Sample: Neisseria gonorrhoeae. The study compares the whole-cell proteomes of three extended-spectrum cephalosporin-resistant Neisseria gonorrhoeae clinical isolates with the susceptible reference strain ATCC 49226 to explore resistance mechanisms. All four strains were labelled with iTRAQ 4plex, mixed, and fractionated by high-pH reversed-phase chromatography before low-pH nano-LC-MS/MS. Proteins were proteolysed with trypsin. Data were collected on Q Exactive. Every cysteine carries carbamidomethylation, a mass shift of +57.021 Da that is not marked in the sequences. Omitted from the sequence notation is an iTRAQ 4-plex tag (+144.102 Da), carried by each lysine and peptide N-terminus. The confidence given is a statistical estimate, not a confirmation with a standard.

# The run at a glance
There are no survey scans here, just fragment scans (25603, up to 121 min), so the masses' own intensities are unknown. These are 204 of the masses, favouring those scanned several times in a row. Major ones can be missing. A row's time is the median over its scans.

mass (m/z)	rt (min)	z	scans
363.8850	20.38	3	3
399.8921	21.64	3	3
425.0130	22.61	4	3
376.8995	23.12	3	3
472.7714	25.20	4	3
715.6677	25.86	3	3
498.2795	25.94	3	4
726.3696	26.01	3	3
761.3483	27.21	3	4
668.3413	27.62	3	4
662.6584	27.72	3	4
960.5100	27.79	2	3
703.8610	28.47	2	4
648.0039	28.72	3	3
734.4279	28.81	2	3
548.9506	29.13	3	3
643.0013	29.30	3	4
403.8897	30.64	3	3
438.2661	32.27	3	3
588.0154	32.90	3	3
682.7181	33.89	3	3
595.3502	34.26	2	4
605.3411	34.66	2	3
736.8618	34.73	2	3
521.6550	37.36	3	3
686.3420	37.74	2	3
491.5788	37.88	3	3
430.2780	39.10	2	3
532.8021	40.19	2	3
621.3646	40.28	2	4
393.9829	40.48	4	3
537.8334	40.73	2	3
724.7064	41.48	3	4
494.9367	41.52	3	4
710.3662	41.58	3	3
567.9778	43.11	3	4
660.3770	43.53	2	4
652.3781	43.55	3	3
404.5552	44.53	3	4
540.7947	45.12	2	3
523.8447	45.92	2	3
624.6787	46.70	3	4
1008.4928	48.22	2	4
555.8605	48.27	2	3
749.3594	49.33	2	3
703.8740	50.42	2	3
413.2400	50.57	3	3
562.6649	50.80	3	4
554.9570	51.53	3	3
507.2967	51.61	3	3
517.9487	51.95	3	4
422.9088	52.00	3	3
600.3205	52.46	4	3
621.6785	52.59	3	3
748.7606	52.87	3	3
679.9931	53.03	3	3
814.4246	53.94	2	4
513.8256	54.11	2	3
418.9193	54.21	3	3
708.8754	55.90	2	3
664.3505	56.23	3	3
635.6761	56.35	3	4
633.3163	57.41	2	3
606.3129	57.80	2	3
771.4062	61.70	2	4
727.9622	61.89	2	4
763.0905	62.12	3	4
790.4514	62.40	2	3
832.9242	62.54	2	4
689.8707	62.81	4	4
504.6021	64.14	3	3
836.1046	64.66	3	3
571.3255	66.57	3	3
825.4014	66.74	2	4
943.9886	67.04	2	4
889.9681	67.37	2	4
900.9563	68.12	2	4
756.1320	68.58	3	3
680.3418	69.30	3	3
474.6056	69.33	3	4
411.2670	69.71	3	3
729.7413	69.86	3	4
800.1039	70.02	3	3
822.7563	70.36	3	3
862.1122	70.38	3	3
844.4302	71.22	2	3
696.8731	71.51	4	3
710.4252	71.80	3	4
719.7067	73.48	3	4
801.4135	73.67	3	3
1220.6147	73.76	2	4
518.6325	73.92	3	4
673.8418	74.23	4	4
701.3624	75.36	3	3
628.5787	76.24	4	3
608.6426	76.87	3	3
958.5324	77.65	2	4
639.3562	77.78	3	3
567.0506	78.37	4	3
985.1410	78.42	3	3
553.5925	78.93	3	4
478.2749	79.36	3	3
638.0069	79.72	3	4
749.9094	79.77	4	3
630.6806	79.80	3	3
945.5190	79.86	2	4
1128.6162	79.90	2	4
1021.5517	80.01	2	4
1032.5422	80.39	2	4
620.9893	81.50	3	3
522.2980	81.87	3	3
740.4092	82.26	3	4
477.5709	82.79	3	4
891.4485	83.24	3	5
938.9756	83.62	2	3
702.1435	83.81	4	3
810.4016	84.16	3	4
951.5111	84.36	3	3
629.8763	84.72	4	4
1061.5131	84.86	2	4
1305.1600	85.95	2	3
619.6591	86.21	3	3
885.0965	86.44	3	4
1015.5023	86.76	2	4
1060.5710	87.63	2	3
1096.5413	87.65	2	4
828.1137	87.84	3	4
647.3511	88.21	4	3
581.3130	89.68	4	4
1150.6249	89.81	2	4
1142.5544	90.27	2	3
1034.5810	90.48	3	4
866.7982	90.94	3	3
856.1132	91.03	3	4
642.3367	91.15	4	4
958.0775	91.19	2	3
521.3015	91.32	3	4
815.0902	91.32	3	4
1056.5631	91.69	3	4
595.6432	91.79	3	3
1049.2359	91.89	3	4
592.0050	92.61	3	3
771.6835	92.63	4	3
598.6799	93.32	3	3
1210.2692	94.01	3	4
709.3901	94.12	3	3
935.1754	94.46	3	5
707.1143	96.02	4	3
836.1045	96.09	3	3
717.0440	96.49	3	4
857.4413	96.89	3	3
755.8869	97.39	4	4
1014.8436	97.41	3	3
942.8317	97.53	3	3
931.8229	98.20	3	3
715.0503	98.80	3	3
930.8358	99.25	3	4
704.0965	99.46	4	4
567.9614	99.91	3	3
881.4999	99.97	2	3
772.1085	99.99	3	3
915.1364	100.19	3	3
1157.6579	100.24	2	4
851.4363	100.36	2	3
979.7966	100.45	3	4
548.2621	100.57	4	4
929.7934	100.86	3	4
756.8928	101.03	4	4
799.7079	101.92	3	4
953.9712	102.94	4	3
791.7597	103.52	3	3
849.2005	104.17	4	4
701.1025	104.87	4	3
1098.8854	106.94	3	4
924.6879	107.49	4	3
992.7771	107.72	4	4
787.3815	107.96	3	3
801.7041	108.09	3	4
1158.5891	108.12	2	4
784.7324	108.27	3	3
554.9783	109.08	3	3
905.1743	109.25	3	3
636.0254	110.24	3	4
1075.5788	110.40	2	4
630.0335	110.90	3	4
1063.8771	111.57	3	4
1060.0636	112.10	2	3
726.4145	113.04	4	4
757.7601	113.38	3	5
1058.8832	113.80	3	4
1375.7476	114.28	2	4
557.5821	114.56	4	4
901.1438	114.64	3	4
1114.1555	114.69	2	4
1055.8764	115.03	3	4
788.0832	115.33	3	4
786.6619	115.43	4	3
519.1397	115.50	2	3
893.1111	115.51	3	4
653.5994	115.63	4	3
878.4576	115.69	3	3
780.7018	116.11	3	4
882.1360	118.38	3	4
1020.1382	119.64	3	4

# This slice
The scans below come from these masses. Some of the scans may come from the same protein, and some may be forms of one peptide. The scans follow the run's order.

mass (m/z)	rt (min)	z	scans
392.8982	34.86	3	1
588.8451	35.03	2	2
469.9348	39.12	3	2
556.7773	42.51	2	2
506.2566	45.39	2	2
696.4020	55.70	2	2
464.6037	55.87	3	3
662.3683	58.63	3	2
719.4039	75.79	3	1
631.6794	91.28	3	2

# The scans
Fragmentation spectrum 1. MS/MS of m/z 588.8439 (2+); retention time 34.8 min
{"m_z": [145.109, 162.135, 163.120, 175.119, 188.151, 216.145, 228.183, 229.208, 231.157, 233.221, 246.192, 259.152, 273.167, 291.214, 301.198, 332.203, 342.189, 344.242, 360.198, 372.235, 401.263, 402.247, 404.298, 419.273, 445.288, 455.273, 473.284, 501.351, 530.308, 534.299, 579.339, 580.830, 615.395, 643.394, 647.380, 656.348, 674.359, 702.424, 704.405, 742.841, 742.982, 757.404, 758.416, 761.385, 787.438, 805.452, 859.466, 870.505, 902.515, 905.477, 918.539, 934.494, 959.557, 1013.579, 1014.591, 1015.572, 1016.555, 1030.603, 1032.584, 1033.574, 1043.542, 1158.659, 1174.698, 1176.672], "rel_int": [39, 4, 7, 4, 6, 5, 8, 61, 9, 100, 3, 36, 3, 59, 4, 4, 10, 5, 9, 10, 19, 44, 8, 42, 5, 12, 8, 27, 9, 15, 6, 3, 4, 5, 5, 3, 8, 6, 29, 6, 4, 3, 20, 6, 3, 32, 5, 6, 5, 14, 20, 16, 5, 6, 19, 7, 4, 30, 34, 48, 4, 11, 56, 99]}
Marked peaks: 291.214 -> y(1)+, 419.273 -> y(2)+, 534.299 -> y(3)+, 647.380 -> y(4)+, 704.405 -> y(5)+, 805.452 -> y(6)+, 918.539 -> y(7)+, 259.152 -> b(1)+, 372.235 -> b(2)+, 473.284 -> b(3)+, 530.308 -> b(4)+, 643.394 -> b(5)+, 758.416 -> b(6)+, 401.263 -> y(2)-H2O+, 402.247 -> y(2)-NH3+, 787.438 -> y(6)-H2O+, 455.273 -> b(3)-H2O+, 231.157 -> a(1)+, 344.242 -> a(2)+, 445.288 -> a(3)+, 615.395 -> a(5)+, 145.109 -> intact tag
Best match: NLTGLDQK - 99%
Source protein: DNA gyrase subunit A (gyrA, P48371)
Looks chimeric with: AGSLNSPLK (2+), giving 273.167 -> b(2)+, 360.198 -> b(3)+, 404.298 -> y(2)+, 501.351 -> y(3)+, 674.359 -> b(6)+, 702.424 -> y(5)+, 959.557 -> y(8)+

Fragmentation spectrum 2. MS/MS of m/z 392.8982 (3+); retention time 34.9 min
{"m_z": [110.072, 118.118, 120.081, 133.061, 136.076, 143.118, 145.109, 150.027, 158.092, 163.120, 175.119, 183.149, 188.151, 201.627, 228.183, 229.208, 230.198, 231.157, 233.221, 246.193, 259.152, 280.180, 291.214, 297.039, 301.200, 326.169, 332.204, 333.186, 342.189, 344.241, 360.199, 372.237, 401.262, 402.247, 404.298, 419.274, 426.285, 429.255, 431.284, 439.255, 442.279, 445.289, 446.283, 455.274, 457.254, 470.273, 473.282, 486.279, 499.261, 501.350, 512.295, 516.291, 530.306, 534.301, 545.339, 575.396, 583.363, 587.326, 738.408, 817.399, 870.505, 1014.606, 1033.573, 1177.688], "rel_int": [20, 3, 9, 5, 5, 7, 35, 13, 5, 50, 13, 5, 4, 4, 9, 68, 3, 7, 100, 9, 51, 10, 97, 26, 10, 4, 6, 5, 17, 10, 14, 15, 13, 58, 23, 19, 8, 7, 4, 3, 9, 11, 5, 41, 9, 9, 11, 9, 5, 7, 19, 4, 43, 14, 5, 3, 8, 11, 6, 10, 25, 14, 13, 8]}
Same neutral mass as scan 1, at another charge and at about the same time. The peaks in common include that scan's b(1)+, b(2)+, b(3)+, b(4)+, y(1)+, y(2)+ and y(3)+.
Marked peaks: 291.214 -> y(1)+, 419.274 -> y(2)+, 534.301 -> y(3)+, 259.152 -> b(1)+, 372.237 -> b(2)+, 473.282 -> b(3)+, 530.306 -> b(4)+, 401.262 -> y(2)-H2O+, 402.247 -> y(2)-NH3+, 201.627 -> y(2)-NH3++, 516.291 -> y(3)-H2O+, 455.274 -> b(3)-H2O+, 512.295 -> b(4)-H2O+, 231.157 -> a(1)+, 344.241 -> a(2)+, 445.289 -> a(3)+, 145.109 -> intact tag
Best match: NLTGLDQK - 99%
Source protein: DNA gyrase subunit A (gyrA, P48371)

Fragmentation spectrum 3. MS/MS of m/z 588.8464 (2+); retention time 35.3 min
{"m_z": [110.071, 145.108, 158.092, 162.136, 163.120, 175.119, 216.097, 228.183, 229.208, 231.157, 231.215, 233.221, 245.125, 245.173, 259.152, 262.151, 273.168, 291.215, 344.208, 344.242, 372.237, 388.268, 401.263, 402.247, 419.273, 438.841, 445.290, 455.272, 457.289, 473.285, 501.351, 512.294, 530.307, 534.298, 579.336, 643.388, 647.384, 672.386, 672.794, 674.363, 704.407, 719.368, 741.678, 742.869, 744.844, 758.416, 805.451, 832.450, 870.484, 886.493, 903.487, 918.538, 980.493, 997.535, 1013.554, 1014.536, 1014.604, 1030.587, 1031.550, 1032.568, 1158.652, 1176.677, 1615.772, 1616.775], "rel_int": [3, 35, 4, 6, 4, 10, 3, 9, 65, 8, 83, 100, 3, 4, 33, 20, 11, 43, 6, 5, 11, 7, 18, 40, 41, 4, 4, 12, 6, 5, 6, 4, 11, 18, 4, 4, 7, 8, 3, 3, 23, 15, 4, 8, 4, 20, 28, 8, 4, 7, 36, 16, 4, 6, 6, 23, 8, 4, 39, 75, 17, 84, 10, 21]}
The same precursor as scan 1. Recurring here: that scan's b(6)+, y(1)+, y(2)+, y(3)+, y(4)+, y(5)+, y(6)+ and y(7)+.
Marked peaks: 291.215 -> y(1)+, 419.273 -> y(2)+, 534.298 -> y(3)+, 647.384 -> y(4)+, 704.407 -> y(5)+, 805.451 -> y(6)+, 918.538 -> y(7)+, 259.152 -> b(1)+, 372.237 -> b(2)+, 473.285 -> b(3)+, 530.307 -> b(4)+, 643.388 -> b(5)+, 758.416 -> b(6)+, 401.263 -> y(2)-H2O+, 402.247 -> y(2)-NH3+, 455.272 -> b(3)-H2O+, 512.294 -> b(4)-H2O+, 231.157 -> a(1)+, 344.242 -> a(2)+, 445.290 -> a(3)+, 1176.677 -> prec+, 145.108 -> intact tag
Best match: NLTGLDQK - 99%
Source protein: DNA gyrase subunit A (gyrA, P48371)

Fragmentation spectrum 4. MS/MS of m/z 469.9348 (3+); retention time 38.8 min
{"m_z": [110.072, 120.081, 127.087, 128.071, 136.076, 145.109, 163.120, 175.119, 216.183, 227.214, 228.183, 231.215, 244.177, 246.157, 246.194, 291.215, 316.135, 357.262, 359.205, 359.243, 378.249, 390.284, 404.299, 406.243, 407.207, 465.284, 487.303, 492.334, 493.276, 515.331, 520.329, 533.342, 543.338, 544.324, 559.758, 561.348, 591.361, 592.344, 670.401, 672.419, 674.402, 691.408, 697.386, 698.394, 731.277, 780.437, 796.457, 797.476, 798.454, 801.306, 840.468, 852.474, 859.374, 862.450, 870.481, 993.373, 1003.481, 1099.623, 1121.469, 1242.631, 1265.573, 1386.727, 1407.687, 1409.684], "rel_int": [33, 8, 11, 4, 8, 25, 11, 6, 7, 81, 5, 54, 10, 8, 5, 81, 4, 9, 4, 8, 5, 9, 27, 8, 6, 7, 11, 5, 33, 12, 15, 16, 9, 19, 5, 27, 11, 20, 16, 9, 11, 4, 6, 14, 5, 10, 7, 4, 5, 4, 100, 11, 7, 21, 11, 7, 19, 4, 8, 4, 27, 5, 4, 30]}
Marked peaks: 291.215 -> y(1)+, 404.299 -> y(2)+, 533.342 -> y(3)+, 670.401 -> y(4)+, 244.177 -> b(1)+, 357.262 -> b(2)+, 520.329 -> b(3)+, 591.361 -> b(4)+, 515.331 -> y(3)-H2O+, 674.402 -> b(5)-CH4SO+, 216.183 -> a(1)+, 492.334 -> a(3)+, 110.072 -> imm. H, 136.076 -> imm. Y, 145.109 -> intact tag
Best match: VLYAM(ox)HELK - 99%
Source protein: DNA gyrase subunit A (gyrA, P48371)

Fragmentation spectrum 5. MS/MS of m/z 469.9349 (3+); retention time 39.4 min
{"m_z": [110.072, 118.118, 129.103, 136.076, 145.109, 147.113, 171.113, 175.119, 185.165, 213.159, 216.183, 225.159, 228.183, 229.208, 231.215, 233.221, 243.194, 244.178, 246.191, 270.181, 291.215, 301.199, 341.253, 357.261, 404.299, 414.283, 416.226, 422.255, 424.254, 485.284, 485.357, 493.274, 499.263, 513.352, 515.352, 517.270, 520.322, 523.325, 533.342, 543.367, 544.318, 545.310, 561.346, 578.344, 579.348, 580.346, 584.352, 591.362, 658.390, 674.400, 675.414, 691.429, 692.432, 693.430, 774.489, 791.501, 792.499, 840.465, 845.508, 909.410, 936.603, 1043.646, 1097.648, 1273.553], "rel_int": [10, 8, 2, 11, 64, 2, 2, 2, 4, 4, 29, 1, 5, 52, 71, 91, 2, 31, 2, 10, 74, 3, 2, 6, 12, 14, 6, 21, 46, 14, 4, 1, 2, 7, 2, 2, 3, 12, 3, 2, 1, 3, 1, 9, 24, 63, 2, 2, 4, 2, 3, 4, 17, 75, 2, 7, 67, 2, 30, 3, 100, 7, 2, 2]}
Same precursor as scan 4. The peaks in common include that scan's b(1)+, b(2)+, b(3)+, b(4)+, y(1)+, y(2)+ and y(3)+.
Marked peaks: 291.215 -> y(1)+, 404.299 -> y(2)+, 533.342 -> y(3)+, 244.178 -> b(1)+, 357.261 -> b(2)+, 520.322 -> b(3)+, 591.362 -> b(4)+, 517.270 -> y(7)-H2O++, 674.400 -> b(5)-CH4SO+, 216.183 -> a(1)+, 110.072 -> imm. H, 136.076 -> imm. Y, 145.109 -> intact tag
Best match: VLYAM(ox)HELK - 99%
Source protein: DNA gyrase subunit A (gyrA, P48371)

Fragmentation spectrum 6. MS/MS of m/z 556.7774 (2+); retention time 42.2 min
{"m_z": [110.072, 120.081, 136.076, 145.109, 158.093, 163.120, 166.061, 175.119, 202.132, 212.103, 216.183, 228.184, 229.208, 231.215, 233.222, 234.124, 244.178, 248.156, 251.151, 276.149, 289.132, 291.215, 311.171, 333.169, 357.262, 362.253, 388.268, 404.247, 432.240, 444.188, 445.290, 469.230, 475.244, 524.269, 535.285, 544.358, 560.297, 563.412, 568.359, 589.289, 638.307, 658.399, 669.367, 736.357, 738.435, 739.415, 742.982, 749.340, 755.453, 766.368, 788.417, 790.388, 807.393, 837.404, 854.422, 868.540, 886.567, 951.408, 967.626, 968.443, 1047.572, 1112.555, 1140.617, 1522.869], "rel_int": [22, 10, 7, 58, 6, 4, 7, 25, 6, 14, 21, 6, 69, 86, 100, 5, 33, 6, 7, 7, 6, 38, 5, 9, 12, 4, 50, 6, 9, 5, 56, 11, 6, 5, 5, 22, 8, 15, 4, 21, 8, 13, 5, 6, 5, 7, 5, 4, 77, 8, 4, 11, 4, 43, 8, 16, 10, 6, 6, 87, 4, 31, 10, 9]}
Marked peaks: 175.119 -> y(1)+, 524.269 -> y(4)+, 638.307 -> y(5)+, 766.368 -> y(6)+, 837.404 -> y(7)+, 276.149 -> b(1)+, 475.244 -> b(3)+, 589.289 -> b(4)+, 736.357 -> b(5)+, 807.393 -> b(6)+, 158.093 -> y(1)-NH3+, 289.132 -> y(2)-NH3+, 749.340 -> y(6)-NH3+, 248.156 -> a(1)+, 120.081 -> imm. F, 145.109 -> intact tag
Best match: MAQNFAMR - 90%
Source protein: DNA gyrase subunit A (gyrA, P48371)
Looks chimeric with: VLPNVGPK (2+), giving 291.215 -> y(1)+, 357.262 -> b(2)+, 388.268 -> y(2)+, 445.290 -> y(3)+, 544.358 -> y(4)+, 568.359 -> b(4)+, 658.399 -> y(5)+, 755.453 -> y(6)+, 868.540 -> y(7)+

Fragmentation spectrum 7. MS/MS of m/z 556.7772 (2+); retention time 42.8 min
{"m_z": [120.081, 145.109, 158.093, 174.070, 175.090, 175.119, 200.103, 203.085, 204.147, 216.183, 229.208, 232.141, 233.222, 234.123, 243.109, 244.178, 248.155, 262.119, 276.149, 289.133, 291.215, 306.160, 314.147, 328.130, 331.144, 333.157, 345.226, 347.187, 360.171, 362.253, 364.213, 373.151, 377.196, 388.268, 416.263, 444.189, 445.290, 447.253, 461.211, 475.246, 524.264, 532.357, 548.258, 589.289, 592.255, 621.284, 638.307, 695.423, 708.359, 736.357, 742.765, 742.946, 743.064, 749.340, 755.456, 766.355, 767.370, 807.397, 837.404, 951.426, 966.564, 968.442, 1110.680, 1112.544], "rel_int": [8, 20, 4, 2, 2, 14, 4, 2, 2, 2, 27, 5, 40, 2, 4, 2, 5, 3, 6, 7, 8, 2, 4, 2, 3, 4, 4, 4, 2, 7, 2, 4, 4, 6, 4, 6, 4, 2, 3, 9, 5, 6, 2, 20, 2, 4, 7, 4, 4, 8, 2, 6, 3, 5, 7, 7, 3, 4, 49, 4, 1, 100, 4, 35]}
Same precursor as scan 6. Recurring here: scan 6's b(3)+, b(4)+, b(5)+, b(6)+, y(1)+, y(4)+, y(5)+ and y(7)+.
Marked peaks: 175.119 -> y(1)+, 306.160 -> y(2)+, 377.196 -> y(3)+, 524.264 -> y(4)+, 638.307 -> y(5)+, 837.404 -> y(7)+, 276.149 -> b(1)+, 347.187 -> b(2)+, 475.246 -> b(3)+, 589.289 -> b(4)+, 736.357 -> b(5)+, 807.397 -> b(6)+, 158.093 -> y(1)-NH3+, 289.133 -> y(2)-NH3+, 360.171 -> y(3)-NH3+, 621.284 -> y(5)-NH3+, 749.340 -> y(6)-NH3+, 248.155 -> a(1)+, 447.253 -> a(3)+, 708.359 -> a(5)+, 548.258 -> prec-NH3++, 1112.544 -> prec+, 314.147 -> internal-AQN, 333.157 -> internal-NFA, 461.211 -> internal-AQNF, 120.081 -> imm. F, 145.109 -> intact tag
Best match: MAQNFAMR - 99%
Source protein: DNA gyrase subunit A (gyrA, P48371)

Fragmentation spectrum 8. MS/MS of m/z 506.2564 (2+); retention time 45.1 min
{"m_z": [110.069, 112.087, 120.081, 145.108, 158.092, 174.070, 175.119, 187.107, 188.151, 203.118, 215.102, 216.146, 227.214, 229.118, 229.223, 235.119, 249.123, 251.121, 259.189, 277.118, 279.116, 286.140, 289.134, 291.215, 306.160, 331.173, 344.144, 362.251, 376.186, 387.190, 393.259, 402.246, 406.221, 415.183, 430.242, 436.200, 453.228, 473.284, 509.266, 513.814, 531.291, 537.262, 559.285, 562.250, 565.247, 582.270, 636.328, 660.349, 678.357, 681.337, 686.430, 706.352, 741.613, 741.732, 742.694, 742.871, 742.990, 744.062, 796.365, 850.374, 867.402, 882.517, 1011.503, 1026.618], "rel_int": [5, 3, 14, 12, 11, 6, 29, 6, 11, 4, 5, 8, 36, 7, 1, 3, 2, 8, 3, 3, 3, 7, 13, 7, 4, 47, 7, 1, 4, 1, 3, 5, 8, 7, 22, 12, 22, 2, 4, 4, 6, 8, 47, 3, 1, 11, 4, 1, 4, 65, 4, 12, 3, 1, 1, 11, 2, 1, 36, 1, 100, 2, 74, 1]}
Marked peaks: 175.119 -> y(1)+, 306.160 -> y(2)+, 453.228 -> y(3)+, 582.270 -> y(4)+, 681.337 -> y(5)+, 796.365 -> y(6)+, 216.146 -> b(1)+, 331.173 -> b(2)+, 430.242 -> b(3)+, 559.285 -> b(4)+, 706.352 -> b(5)+, 158.092 -> y(1)-NH3+, 289.134 -> y(2)-NH3+, 436.200 -> y(3)-NH3+, 565.247 -> y(4)-NH3+, 188.151 -> a(1)+, 402.246 -> a(3)+, 531.291 -> a(4)+, 678.357 -> a(5)+, 1011.503 -> prec+, 187.107 -> internal-DV-CO, 215.102 -> internal-DV, 229.118 -> internal-VE, 249.123 -> internal-EF-CO, 251.121 -> internal-FM-CO, 277.118 -> internal-EF, 279.116 -> internal-FM, 344.144 -> internal-DVE, 376.186 -> internal-VEF, 112.087 -> imm. R-NH3, 120.081 -> imm. F, 145.108 -> intact tag
Best match: ADVEFMR - 99%
Source protein: Indole-3-glycerol phosphate synthase (trpC, Q5F645)

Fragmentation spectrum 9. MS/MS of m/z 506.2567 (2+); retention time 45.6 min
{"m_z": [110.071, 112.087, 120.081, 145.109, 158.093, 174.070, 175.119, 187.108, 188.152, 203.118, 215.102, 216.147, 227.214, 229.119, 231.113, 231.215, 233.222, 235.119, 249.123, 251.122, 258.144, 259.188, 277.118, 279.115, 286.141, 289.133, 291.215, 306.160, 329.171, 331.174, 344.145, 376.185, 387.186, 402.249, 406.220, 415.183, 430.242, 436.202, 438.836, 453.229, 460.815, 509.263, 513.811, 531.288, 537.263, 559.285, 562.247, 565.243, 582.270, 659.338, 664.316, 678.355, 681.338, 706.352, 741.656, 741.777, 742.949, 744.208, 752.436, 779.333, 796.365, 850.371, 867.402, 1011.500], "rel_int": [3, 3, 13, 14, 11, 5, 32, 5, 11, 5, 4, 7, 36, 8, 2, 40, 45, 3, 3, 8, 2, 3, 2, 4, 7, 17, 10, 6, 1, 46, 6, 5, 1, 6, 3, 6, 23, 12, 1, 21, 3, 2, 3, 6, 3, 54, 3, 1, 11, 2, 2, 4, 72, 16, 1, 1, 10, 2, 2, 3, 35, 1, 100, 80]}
Same precursor as scan 8. Recurring here: that scan's b(4)+, b(5)+, y(1)+, y(2)+, y(3)+, y(4)+, y(5)+ and y(6)+.
Marked peaks: 175.119 -> y(1)+, 306.160 -> y(2)+, 453.229 -> y(3)+, 582.270 -> y(4)+, 681.338 -> y(5)+, 796.365 -> y(6)+, 216.147 -> b(1)+, 331.174 -> b(2)+, 430.242 -> b(3)+, 559.285 -> b(4)+, 706.352 -> b(5)+, 158.093 -> y(1)-NH3+, 289.133 -> y(2)-NH3+, 436.202 -> y(3)-NH3+, 565.243 -> y(4)-NH3+, 664.316 -> y(5)-NH3+, 779.333 -> y(6)-NH3+, 188.152 -> a(1)+, 402.249 -> a(3)+, 531.288 -> a(4)+, 678.355 -> a(5)+, 1011.500 -> prec+, 187.108 -> internal-DV-CO, 215.102 -> internal-DV, 229.119 -> internal-VE, 249.123 -> internal-EF-CO, 251.122 -> internal-FM-CO, 277.118 -> internal-EF, 279.115 -> internal-FM, 344.145 -> internal-DVE, 376.185 -> internal-VEF, 112.087 -> imm. R-NH3, 120.081 -> imm. F, 145.109 -> intact tag
Best match: ADVEFMR - 99%
Source protein: Indole-3-glycerol phosphate synthase (trpC, Q5F645)

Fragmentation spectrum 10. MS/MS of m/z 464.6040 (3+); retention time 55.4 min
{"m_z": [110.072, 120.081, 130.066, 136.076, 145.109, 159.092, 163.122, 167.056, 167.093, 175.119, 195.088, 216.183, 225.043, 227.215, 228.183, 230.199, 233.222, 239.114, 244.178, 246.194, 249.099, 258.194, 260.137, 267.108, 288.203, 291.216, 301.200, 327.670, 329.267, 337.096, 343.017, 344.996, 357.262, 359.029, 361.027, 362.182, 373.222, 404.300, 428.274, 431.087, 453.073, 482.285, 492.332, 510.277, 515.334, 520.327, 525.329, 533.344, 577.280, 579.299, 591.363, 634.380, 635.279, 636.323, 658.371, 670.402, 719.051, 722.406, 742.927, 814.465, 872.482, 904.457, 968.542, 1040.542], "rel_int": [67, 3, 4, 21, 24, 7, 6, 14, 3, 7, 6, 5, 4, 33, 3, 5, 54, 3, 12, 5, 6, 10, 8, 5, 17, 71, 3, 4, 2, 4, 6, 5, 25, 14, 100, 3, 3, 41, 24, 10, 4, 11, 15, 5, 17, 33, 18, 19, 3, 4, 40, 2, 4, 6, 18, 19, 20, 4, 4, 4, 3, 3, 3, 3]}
Compared with scan 4, the neutral mass is about 15.99 Da lighter. Shared peaks include that scan's b(1)+, b(2)+, b(3)+, b(4)+, y(1)+, y(2)+, y(3)+ and y(4)+.
Marked peaks: 291.216 -> y(1)+, 404.300 -> y(2)+, 533.344 -> y(3)+, 670.402 -> y(4)+, 872.482 -> y(6)+, 244.178 -> b(1)+, 357.262 -> b(2)+, 520.327 -> b(3)+, 591.363 -> b(4)+, 722.406 -> b(5)+, 515.334 -> y(3)-H2O+, 216.183 -> a(1)+, 329.267 -> a(2)+, 492.332 -> a(3)+, 239.114 -> internal-HE-CO, 249.099 -> internal-HE-H2O, 267.108 -> internal-HE, 110.072 -> imm. H, 136.076 -> imm. Y, 145.109 -> intact tag
Best match: VLYAMHELK - 99%
Source protein: DNA gyrase subunit A (gyrA, P48371)

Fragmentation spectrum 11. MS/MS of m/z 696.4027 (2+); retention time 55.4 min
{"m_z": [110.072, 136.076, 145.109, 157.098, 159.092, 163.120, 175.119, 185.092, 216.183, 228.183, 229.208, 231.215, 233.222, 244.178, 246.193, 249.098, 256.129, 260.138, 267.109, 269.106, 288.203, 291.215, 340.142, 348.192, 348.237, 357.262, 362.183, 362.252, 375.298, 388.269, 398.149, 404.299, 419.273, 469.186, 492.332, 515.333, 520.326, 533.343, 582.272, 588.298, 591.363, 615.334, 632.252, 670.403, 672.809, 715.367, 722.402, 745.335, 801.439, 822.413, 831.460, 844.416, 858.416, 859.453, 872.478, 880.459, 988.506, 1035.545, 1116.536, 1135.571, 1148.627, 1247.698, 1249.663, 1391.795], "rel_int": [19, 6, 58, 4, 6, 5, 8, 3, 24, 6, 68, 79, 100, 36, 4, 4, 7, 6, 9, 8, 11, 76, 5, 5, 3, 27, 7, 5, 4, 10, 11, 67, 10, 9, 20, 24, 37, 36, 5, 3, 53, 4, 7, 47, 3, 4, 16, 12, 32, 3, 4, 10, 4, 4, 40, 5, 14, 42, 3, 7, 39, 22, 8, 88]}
Same neutral mass as scan 10, in a different charge state and at about the same time. Shared peaks include scan 10's b(3)+, b(4)+, b(5)+, y(1)+, y(2)+, y(3)+, y(4)+ and y(6)+.
Marked peaks: 291.215 -> y(1)+, 404.299 -> y(2)+, 533.343 -> y(3)+, 670.403 -> y(4)+, 801.439 -> y(5)+, 872.478 -> y(6)+, 1035.545 -> y(7)+, 1148.627 -> y(8)+, 244.178 -> b(1)+, 357.262 -> b(2)+, 520.326 -> b(3)+, 591.363 -> b(4)+, 722.402 -> b(5)+, 988.506 -> b(7)+, 515.333 -> y(3)-H2O+, 216.183 -> a(1)+, 492.332 -> a(3)+, 1391.795 -> prec+, 249.098 -> internal-HE-H2O, 267.109 -> internal-HE, 269.106 -> internal-MH, 340.142 -> internal-AMH, 348.192 -> internal-LYA, 398.149 -> internal-MHE, 469.186 -> internal-AMHE, 110.072 -> imm. H, 136.076 -> imm. Y, 145.109 -> intact tag
Best match: VLYAMHELK - 99%
Source protein: DNA gyrase subunit A (gyrA, P48371)

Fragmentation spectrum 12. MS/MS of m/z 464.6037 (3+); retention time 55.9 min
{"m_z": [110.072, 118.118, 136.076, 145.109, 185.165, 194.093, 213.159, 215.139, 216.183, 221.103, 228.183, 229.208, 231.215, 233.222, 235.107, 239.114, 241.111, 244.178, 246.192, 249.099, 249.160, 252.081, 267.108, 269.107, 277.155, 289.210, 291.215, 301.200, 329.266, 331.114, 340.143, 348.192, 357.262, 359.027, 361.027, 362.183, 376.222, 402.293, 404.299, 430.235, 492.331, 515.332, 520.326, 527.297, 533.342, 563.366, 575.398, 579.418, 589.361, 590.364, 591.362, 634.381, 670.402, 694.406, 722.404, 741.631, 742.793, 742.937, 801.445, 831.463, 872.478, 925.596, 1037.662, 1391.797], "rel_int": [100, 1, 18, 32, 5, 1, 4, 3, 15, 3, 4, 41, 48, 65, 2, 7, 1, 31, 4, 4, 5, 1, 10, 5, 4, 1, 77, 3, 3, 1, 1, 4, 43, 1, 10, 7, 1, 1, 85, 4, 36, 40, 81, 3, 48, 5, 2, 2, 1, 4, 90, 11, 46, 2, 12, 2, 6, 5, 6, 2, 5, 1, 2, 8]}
The same precursor as scan 10. The peaks in common include that scan's b(3)+, b(4)+, b(5)+, y(1)+, y(2)+, y(3)+, y(4)+ and y(6)+.
Marked peaks: 291.215 -> y(1)+, 404.299 -> y(2)+, 533.342 -> y(3)+, 670.402 -> y(4)+, 801.445 -> y(5)+, 872.478 -> y(6)+, 244.178 -> b(1)+, 357.262 -> b(2)+, 520.326 -> b(3)+, 591.362 -> b(4)+, 722.404 -> b(5)+, 430.235 -> b(6)++, 515.332 -> y(3)-H2O+, 216.183 -> a(1)+, 329.266 -> a(2)+, 492.331 -> a(3)+, 563.366 -> a(4)+, 694.406 -> a(5)+, 1391.797 -> prec+, 235.107 -> internal-YA, 239.114 -> internal-HE-CO, 241.111 -> internal-MH-CO, 249.099 -> internal-HE-H2O, 249.160 -> internal-LY-CO, 267.108 -> internal-HE, 269.107 -> internal-MH, 277.155 -> internal-LY, 340.143 -> internal-AMH, 348.192 -> internal-LYA, 110.072 -> imm. H, 136.076 -> imm. Y, 145.109 -> intact tag
Best match: VLYAMHELK - 99%
Source protein: DNA gyrase subunit A (gyrA, P48371)

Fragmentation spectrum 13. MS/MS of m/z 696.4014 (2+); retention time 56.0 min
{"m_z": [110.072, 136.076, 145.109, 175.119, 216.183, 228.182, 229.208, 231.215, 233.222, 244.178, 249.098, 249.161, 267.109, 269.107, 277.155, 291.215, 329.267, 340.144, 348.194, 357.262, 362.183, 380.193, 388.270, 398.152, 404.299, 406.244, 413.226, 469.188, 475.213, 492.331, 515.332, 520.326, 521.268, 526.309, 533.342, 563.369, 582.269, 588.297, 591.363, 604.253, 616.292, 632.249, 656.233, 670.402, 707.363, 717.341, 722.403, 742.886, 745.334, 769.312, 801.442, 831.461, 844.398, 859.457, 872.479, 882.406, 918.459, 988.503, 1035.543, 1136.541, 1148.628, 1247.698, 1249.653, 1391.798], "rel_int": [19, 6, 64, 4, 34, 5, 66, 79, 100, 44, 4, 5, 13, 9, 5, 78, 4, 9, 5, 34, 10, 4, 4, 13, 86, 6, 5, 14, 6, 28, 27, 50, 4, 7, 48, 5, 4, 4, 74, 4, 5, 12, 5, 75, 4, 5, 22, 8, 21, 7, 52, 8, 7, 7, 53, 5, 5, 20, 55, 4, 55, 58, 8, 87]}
Same neutral mass as scan 12, in a different charge state and at about the same time. The peaks in common include that scan's b(4)+, b(5)+, y(1)+, y(2)+, y(3)+, y(4)+, y(5)+ and y(6)+.
Marked peaks: 291.215 -> y(1)+, 404.299 -> y(2)+, 533.342 -> y(3)+, 670.402 -> y(4)+, 801.442 -> y(5)+, 872.479 -> y(6)+, 1035.543 -> y(7)+, 1148.628 -> y(8)+, 244.178 -> b(1)+, 357.262 -> b(2)+, 520.326 -> b(3)+, 591.363 -> b(4)+, 722.403 -> b(5)+, 859.457 -> b(6)+, 988.503 -> b(7)+, 515.332 -> y(3)-H2O+, 216.183 -> a(1)+, 329.267 -> a(2)+, 492.331 -> a(3)+, 563.369 -> a(4)+, 1391.798 -> prec+, 249.098 -> internal-HE-H2O, 249.161 -> internal-LY-CO, 267.109 -> internal-HE, 269.107 -> internal-MH, 277.155 -> internal-LY, 340.144 -> internal-AMH, 348.194 -> internal-LYA, 362.183 -> internal-HEL-H2O, 380.193 -> internal-HEL, 398.152 -> internal-MHE, 469.188 -> internal-AMHE, 110.072 -> imm. H, 136.076 -> imm. Y, 145.109 -> intact tag
Best match: VLYAMHELK - 99%
Source protein: DNA gyrase subunit A (gyrA, P48371)

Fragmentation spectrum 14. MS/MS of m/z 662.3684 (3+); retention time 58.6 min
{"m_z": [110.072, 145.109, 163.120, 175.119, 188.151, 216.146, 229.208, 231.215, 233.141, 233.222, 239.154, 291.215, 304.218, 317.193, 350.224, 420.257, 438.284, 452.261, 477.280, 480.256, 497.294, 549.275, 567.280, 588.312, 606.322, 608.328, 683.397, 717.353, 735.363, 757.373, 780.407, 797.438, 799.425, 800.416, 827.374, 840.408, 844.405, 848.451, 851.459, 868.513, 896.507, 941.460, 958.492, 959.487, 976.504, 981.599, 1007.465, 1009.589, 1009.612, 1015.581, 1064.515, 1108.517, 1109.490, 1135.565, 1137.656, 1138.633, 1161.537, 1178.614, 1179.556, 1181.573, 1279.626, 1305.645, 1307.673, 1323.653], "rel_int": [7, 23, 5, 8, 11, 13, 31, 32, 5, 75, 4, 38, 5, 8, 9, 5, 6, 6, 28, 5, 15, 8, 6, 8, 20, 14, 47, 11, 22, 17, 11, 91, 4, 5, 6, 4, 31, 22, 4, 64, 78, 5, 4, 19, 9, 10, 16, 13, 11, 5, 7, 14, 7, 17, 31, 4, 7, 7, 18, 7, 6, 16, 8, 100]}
Marked peaks: 291.215 -> y(1)+, 420.257 -> y(2)+, 477.280 -> y(3)+, 606.322 -> y(4)+, 735.363 -> y(5)+, 848.451 -> y(6)+, 976.504 -> y(7)+, 683.397 -> b(5)+, 797.438 -> b(6)+, 896.507 -> b(7)+, 1009.589 -> b(8)+, 1137.656 -> b(9)+, 588.312 -> y(4)-H2O+, 717.353 -> y(5)-H2O+, 958.492 -> y(7)-H2O+, 959.487 -> y(7)-NH3+, 780.407 -> b(6)-NH3+, 868.513 -> a(7)+, 981.599 -> a(8)+, 145.109 -> intact tag
Best match: GRPIN(deam)NVIQLEEGEK - 80%; alternatively GR(cit)PINNVIQLEEGEK - 10%
Source protein: DNA gyrase subunit A (gyrA, P48371)

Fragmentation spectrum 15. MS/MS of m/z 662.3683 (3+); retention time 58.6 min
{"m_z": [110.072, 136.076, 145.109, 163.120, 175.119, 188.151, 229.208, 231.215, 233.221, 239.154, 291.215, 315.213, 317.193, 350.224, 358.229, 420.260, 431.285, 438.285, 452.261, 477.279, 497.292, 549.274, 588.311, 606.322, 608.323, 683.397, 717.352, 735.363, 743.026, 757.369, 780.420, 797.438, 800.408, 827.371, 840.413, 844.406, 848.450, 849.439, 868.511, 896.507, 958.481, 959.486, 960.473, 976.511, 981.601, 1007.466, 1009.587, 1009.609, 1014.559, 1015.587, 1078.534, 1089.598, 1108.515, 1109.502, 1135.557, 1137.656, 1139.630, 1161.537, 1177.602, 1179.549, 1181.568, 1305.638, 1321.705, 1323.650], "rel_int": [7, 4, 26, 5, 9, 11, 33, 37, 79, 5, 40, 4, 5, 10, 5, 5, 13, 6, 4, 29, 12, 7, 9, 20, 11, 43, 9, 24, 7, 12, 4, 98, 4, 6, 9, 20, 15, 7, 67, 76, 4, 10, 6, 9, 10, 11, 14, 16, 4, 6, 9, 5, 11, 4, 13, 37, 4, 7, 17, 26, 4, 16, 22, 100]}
Marked peaks: 291.215 -> y(1)+, 420.260 -> y(2)+, 477.279 -> y(3)+, 606.322 -> y(4)+, 735.363 -> y(5)+, 848.450 -> y(6)+, 976.511 -> y(7)+, 1089.598 -> y(8)+, 358.229 -> b(2)+, 683.397 -> b(5)+, 797.438 -> b(6)+, 896.507 -> b(7)+, 1009.587 -> b(8)+, 1137.656 -> b(9)+, 588.311 -> y(4)-H2O+, 717.352 -> y(5)-H2O+, 959.486 -> y(7)-NH3+, 780.420 -> b(6)-NH3+, 868.511 -> a(7)+, 981.601 -> a(8)+, 145.109 -> intact tag
Best match: GRPIN(deam)NVIQLEEGEK - 90%
Source protein: DNA gyrase subunit A (gyrA, P48371)

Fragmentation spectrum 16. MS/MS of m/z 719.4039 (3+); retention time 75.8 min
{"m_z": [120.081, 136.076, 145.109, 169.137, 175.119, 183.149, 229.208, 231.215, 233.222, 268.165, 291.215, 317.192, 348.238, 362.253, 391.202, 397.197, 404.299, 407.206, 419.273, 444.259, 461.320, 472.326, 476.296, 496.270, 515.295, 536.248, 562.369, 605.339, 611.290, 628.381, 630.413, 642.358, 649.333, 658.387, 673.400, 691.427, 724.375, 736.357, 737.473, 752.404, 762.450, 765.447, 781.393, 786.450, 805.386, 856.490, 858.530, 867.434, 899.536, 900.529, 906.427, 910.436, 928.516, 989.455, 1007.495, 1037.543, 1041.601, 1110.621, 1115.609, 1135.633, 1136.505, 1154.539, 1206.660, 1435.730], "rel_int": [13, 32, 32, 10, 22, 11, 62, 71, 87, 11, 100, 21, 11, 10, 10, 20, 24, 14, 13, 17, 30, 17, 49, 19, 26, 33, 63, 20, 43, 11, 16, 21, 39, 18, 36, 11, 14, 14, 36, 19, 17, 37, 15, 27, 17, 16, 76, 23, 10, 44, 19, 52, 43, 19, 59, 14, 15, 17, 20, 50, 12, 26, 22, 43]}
Marked peaks: 175.119 -> y(1)+, 472.326 -> y(4)+, 658.387 -> y(6)+, 786.450 -> y(7)+, 899.536 -> y(8)+, 1115.609 -> y(10)+, 765.447 -> b(4)+, 928.516 -> b(5)+, 1041.601 -> b(6)+, 1110.621 -> b(7)-H2O+, 136.076 -> imm. Y, 145.109 -> intact tag
Best match: KQGYYLSEIQADAILR - 90%
Source protein: DNA gyrase subunit A (gyrA, P48371)
Looks chimeric with: DHVDLGEPLGLDFEGGAK (3+), giving 291.215 -> y(1)+, 362.253 -> y(2)+, 397.197 -> b(2)+, 419.273 -> y(3)+, 476.296 -> y(4)+, 605.339 -> y(5)+, 611.290 -> b(4)+, 724.375 -> b(5)+, 752.404 -> y(6)+, 781.393 -> b(6)+, 867.434 -> y(7)+, 910.436 -> b(7)+, 1007.495 -> b(8)+, 1037.543 -> y(9)+

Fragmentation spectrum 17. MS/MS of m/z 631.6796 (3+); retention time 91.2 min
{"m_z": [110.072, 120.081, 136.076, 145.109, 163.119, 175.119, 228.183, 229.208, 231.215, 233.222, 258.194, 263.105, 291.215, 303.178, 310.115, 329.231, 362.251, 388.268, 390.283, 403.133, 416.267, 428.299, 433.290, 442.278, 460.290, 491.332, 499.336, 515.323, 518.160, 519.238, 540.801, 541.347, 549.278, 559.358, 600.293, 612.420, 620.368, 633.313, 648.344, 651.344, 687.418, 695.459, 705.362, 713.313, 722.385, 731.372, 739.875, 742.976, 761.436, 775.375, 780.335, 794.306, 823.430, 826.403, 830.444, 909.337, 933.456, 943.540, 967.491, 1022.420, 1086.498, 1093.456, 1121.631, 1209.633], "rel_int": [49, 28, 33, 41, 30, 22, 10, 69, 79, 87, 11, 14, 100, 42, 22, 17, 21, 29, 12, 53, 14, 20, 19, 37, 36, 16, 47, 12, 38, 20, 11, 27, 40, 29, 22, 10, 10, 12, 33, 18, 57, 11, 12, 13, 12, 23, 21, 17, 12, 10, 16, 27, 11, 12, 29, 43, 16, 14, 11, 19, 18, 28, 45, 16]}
Marked peaks: 291.215 -> y(1)+, 388.268 -> y(2)+, 687.418 -> y(5)+, 519.238 -> b(4)+, 120.081 -> imm. F, 145.109 -> intact tag
Best match: GDMAFNVTIIGELPK - 40%; alternatively something else - 60%
Source protein: Thiamine-monophosphate kinase (thiL, A0A1D3GAC6), if the peptide is right

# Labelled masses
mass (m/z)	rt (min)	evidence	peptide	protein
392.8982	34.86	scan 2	NLTGLDQK	gyrA
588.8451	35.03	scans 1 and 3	NLTGLDQK	gyrA
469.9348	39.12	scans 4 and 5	VLYAM(ox)HELK	gyrA
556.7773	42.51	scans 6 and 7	MAQNFAMR	gyrA
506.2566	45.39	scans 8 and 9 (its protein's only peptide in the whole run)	ADVEFMR	trpC (rests on one peptide)
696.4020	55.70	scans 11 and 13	VLYAMHELK	gyrA
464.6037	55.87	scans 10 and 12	VLYAMHELK	gyrA
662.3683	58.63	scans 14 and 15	GRPIN(deam)NVIQLEEGEK	gyrA
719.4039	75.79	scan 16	KQGYYLSEIQADAILR	gyrA
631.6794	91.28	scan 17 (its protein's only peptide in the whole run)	GDMAFNVTIIGELPK (only a guess)	thiL, if the peptide is right (rests on one peptide)

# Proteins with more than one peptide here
- Scans 1, 2, 3, 4, 5, 6, 7, 10, 11, 12, 13, 14, 15 and 16: 5 peptides of DNA gyrase subunit A (gyrA, P48371). These scans cover residues 56-64, 100-107, 456-471, 476-483 and 627-641 of its 916 residues.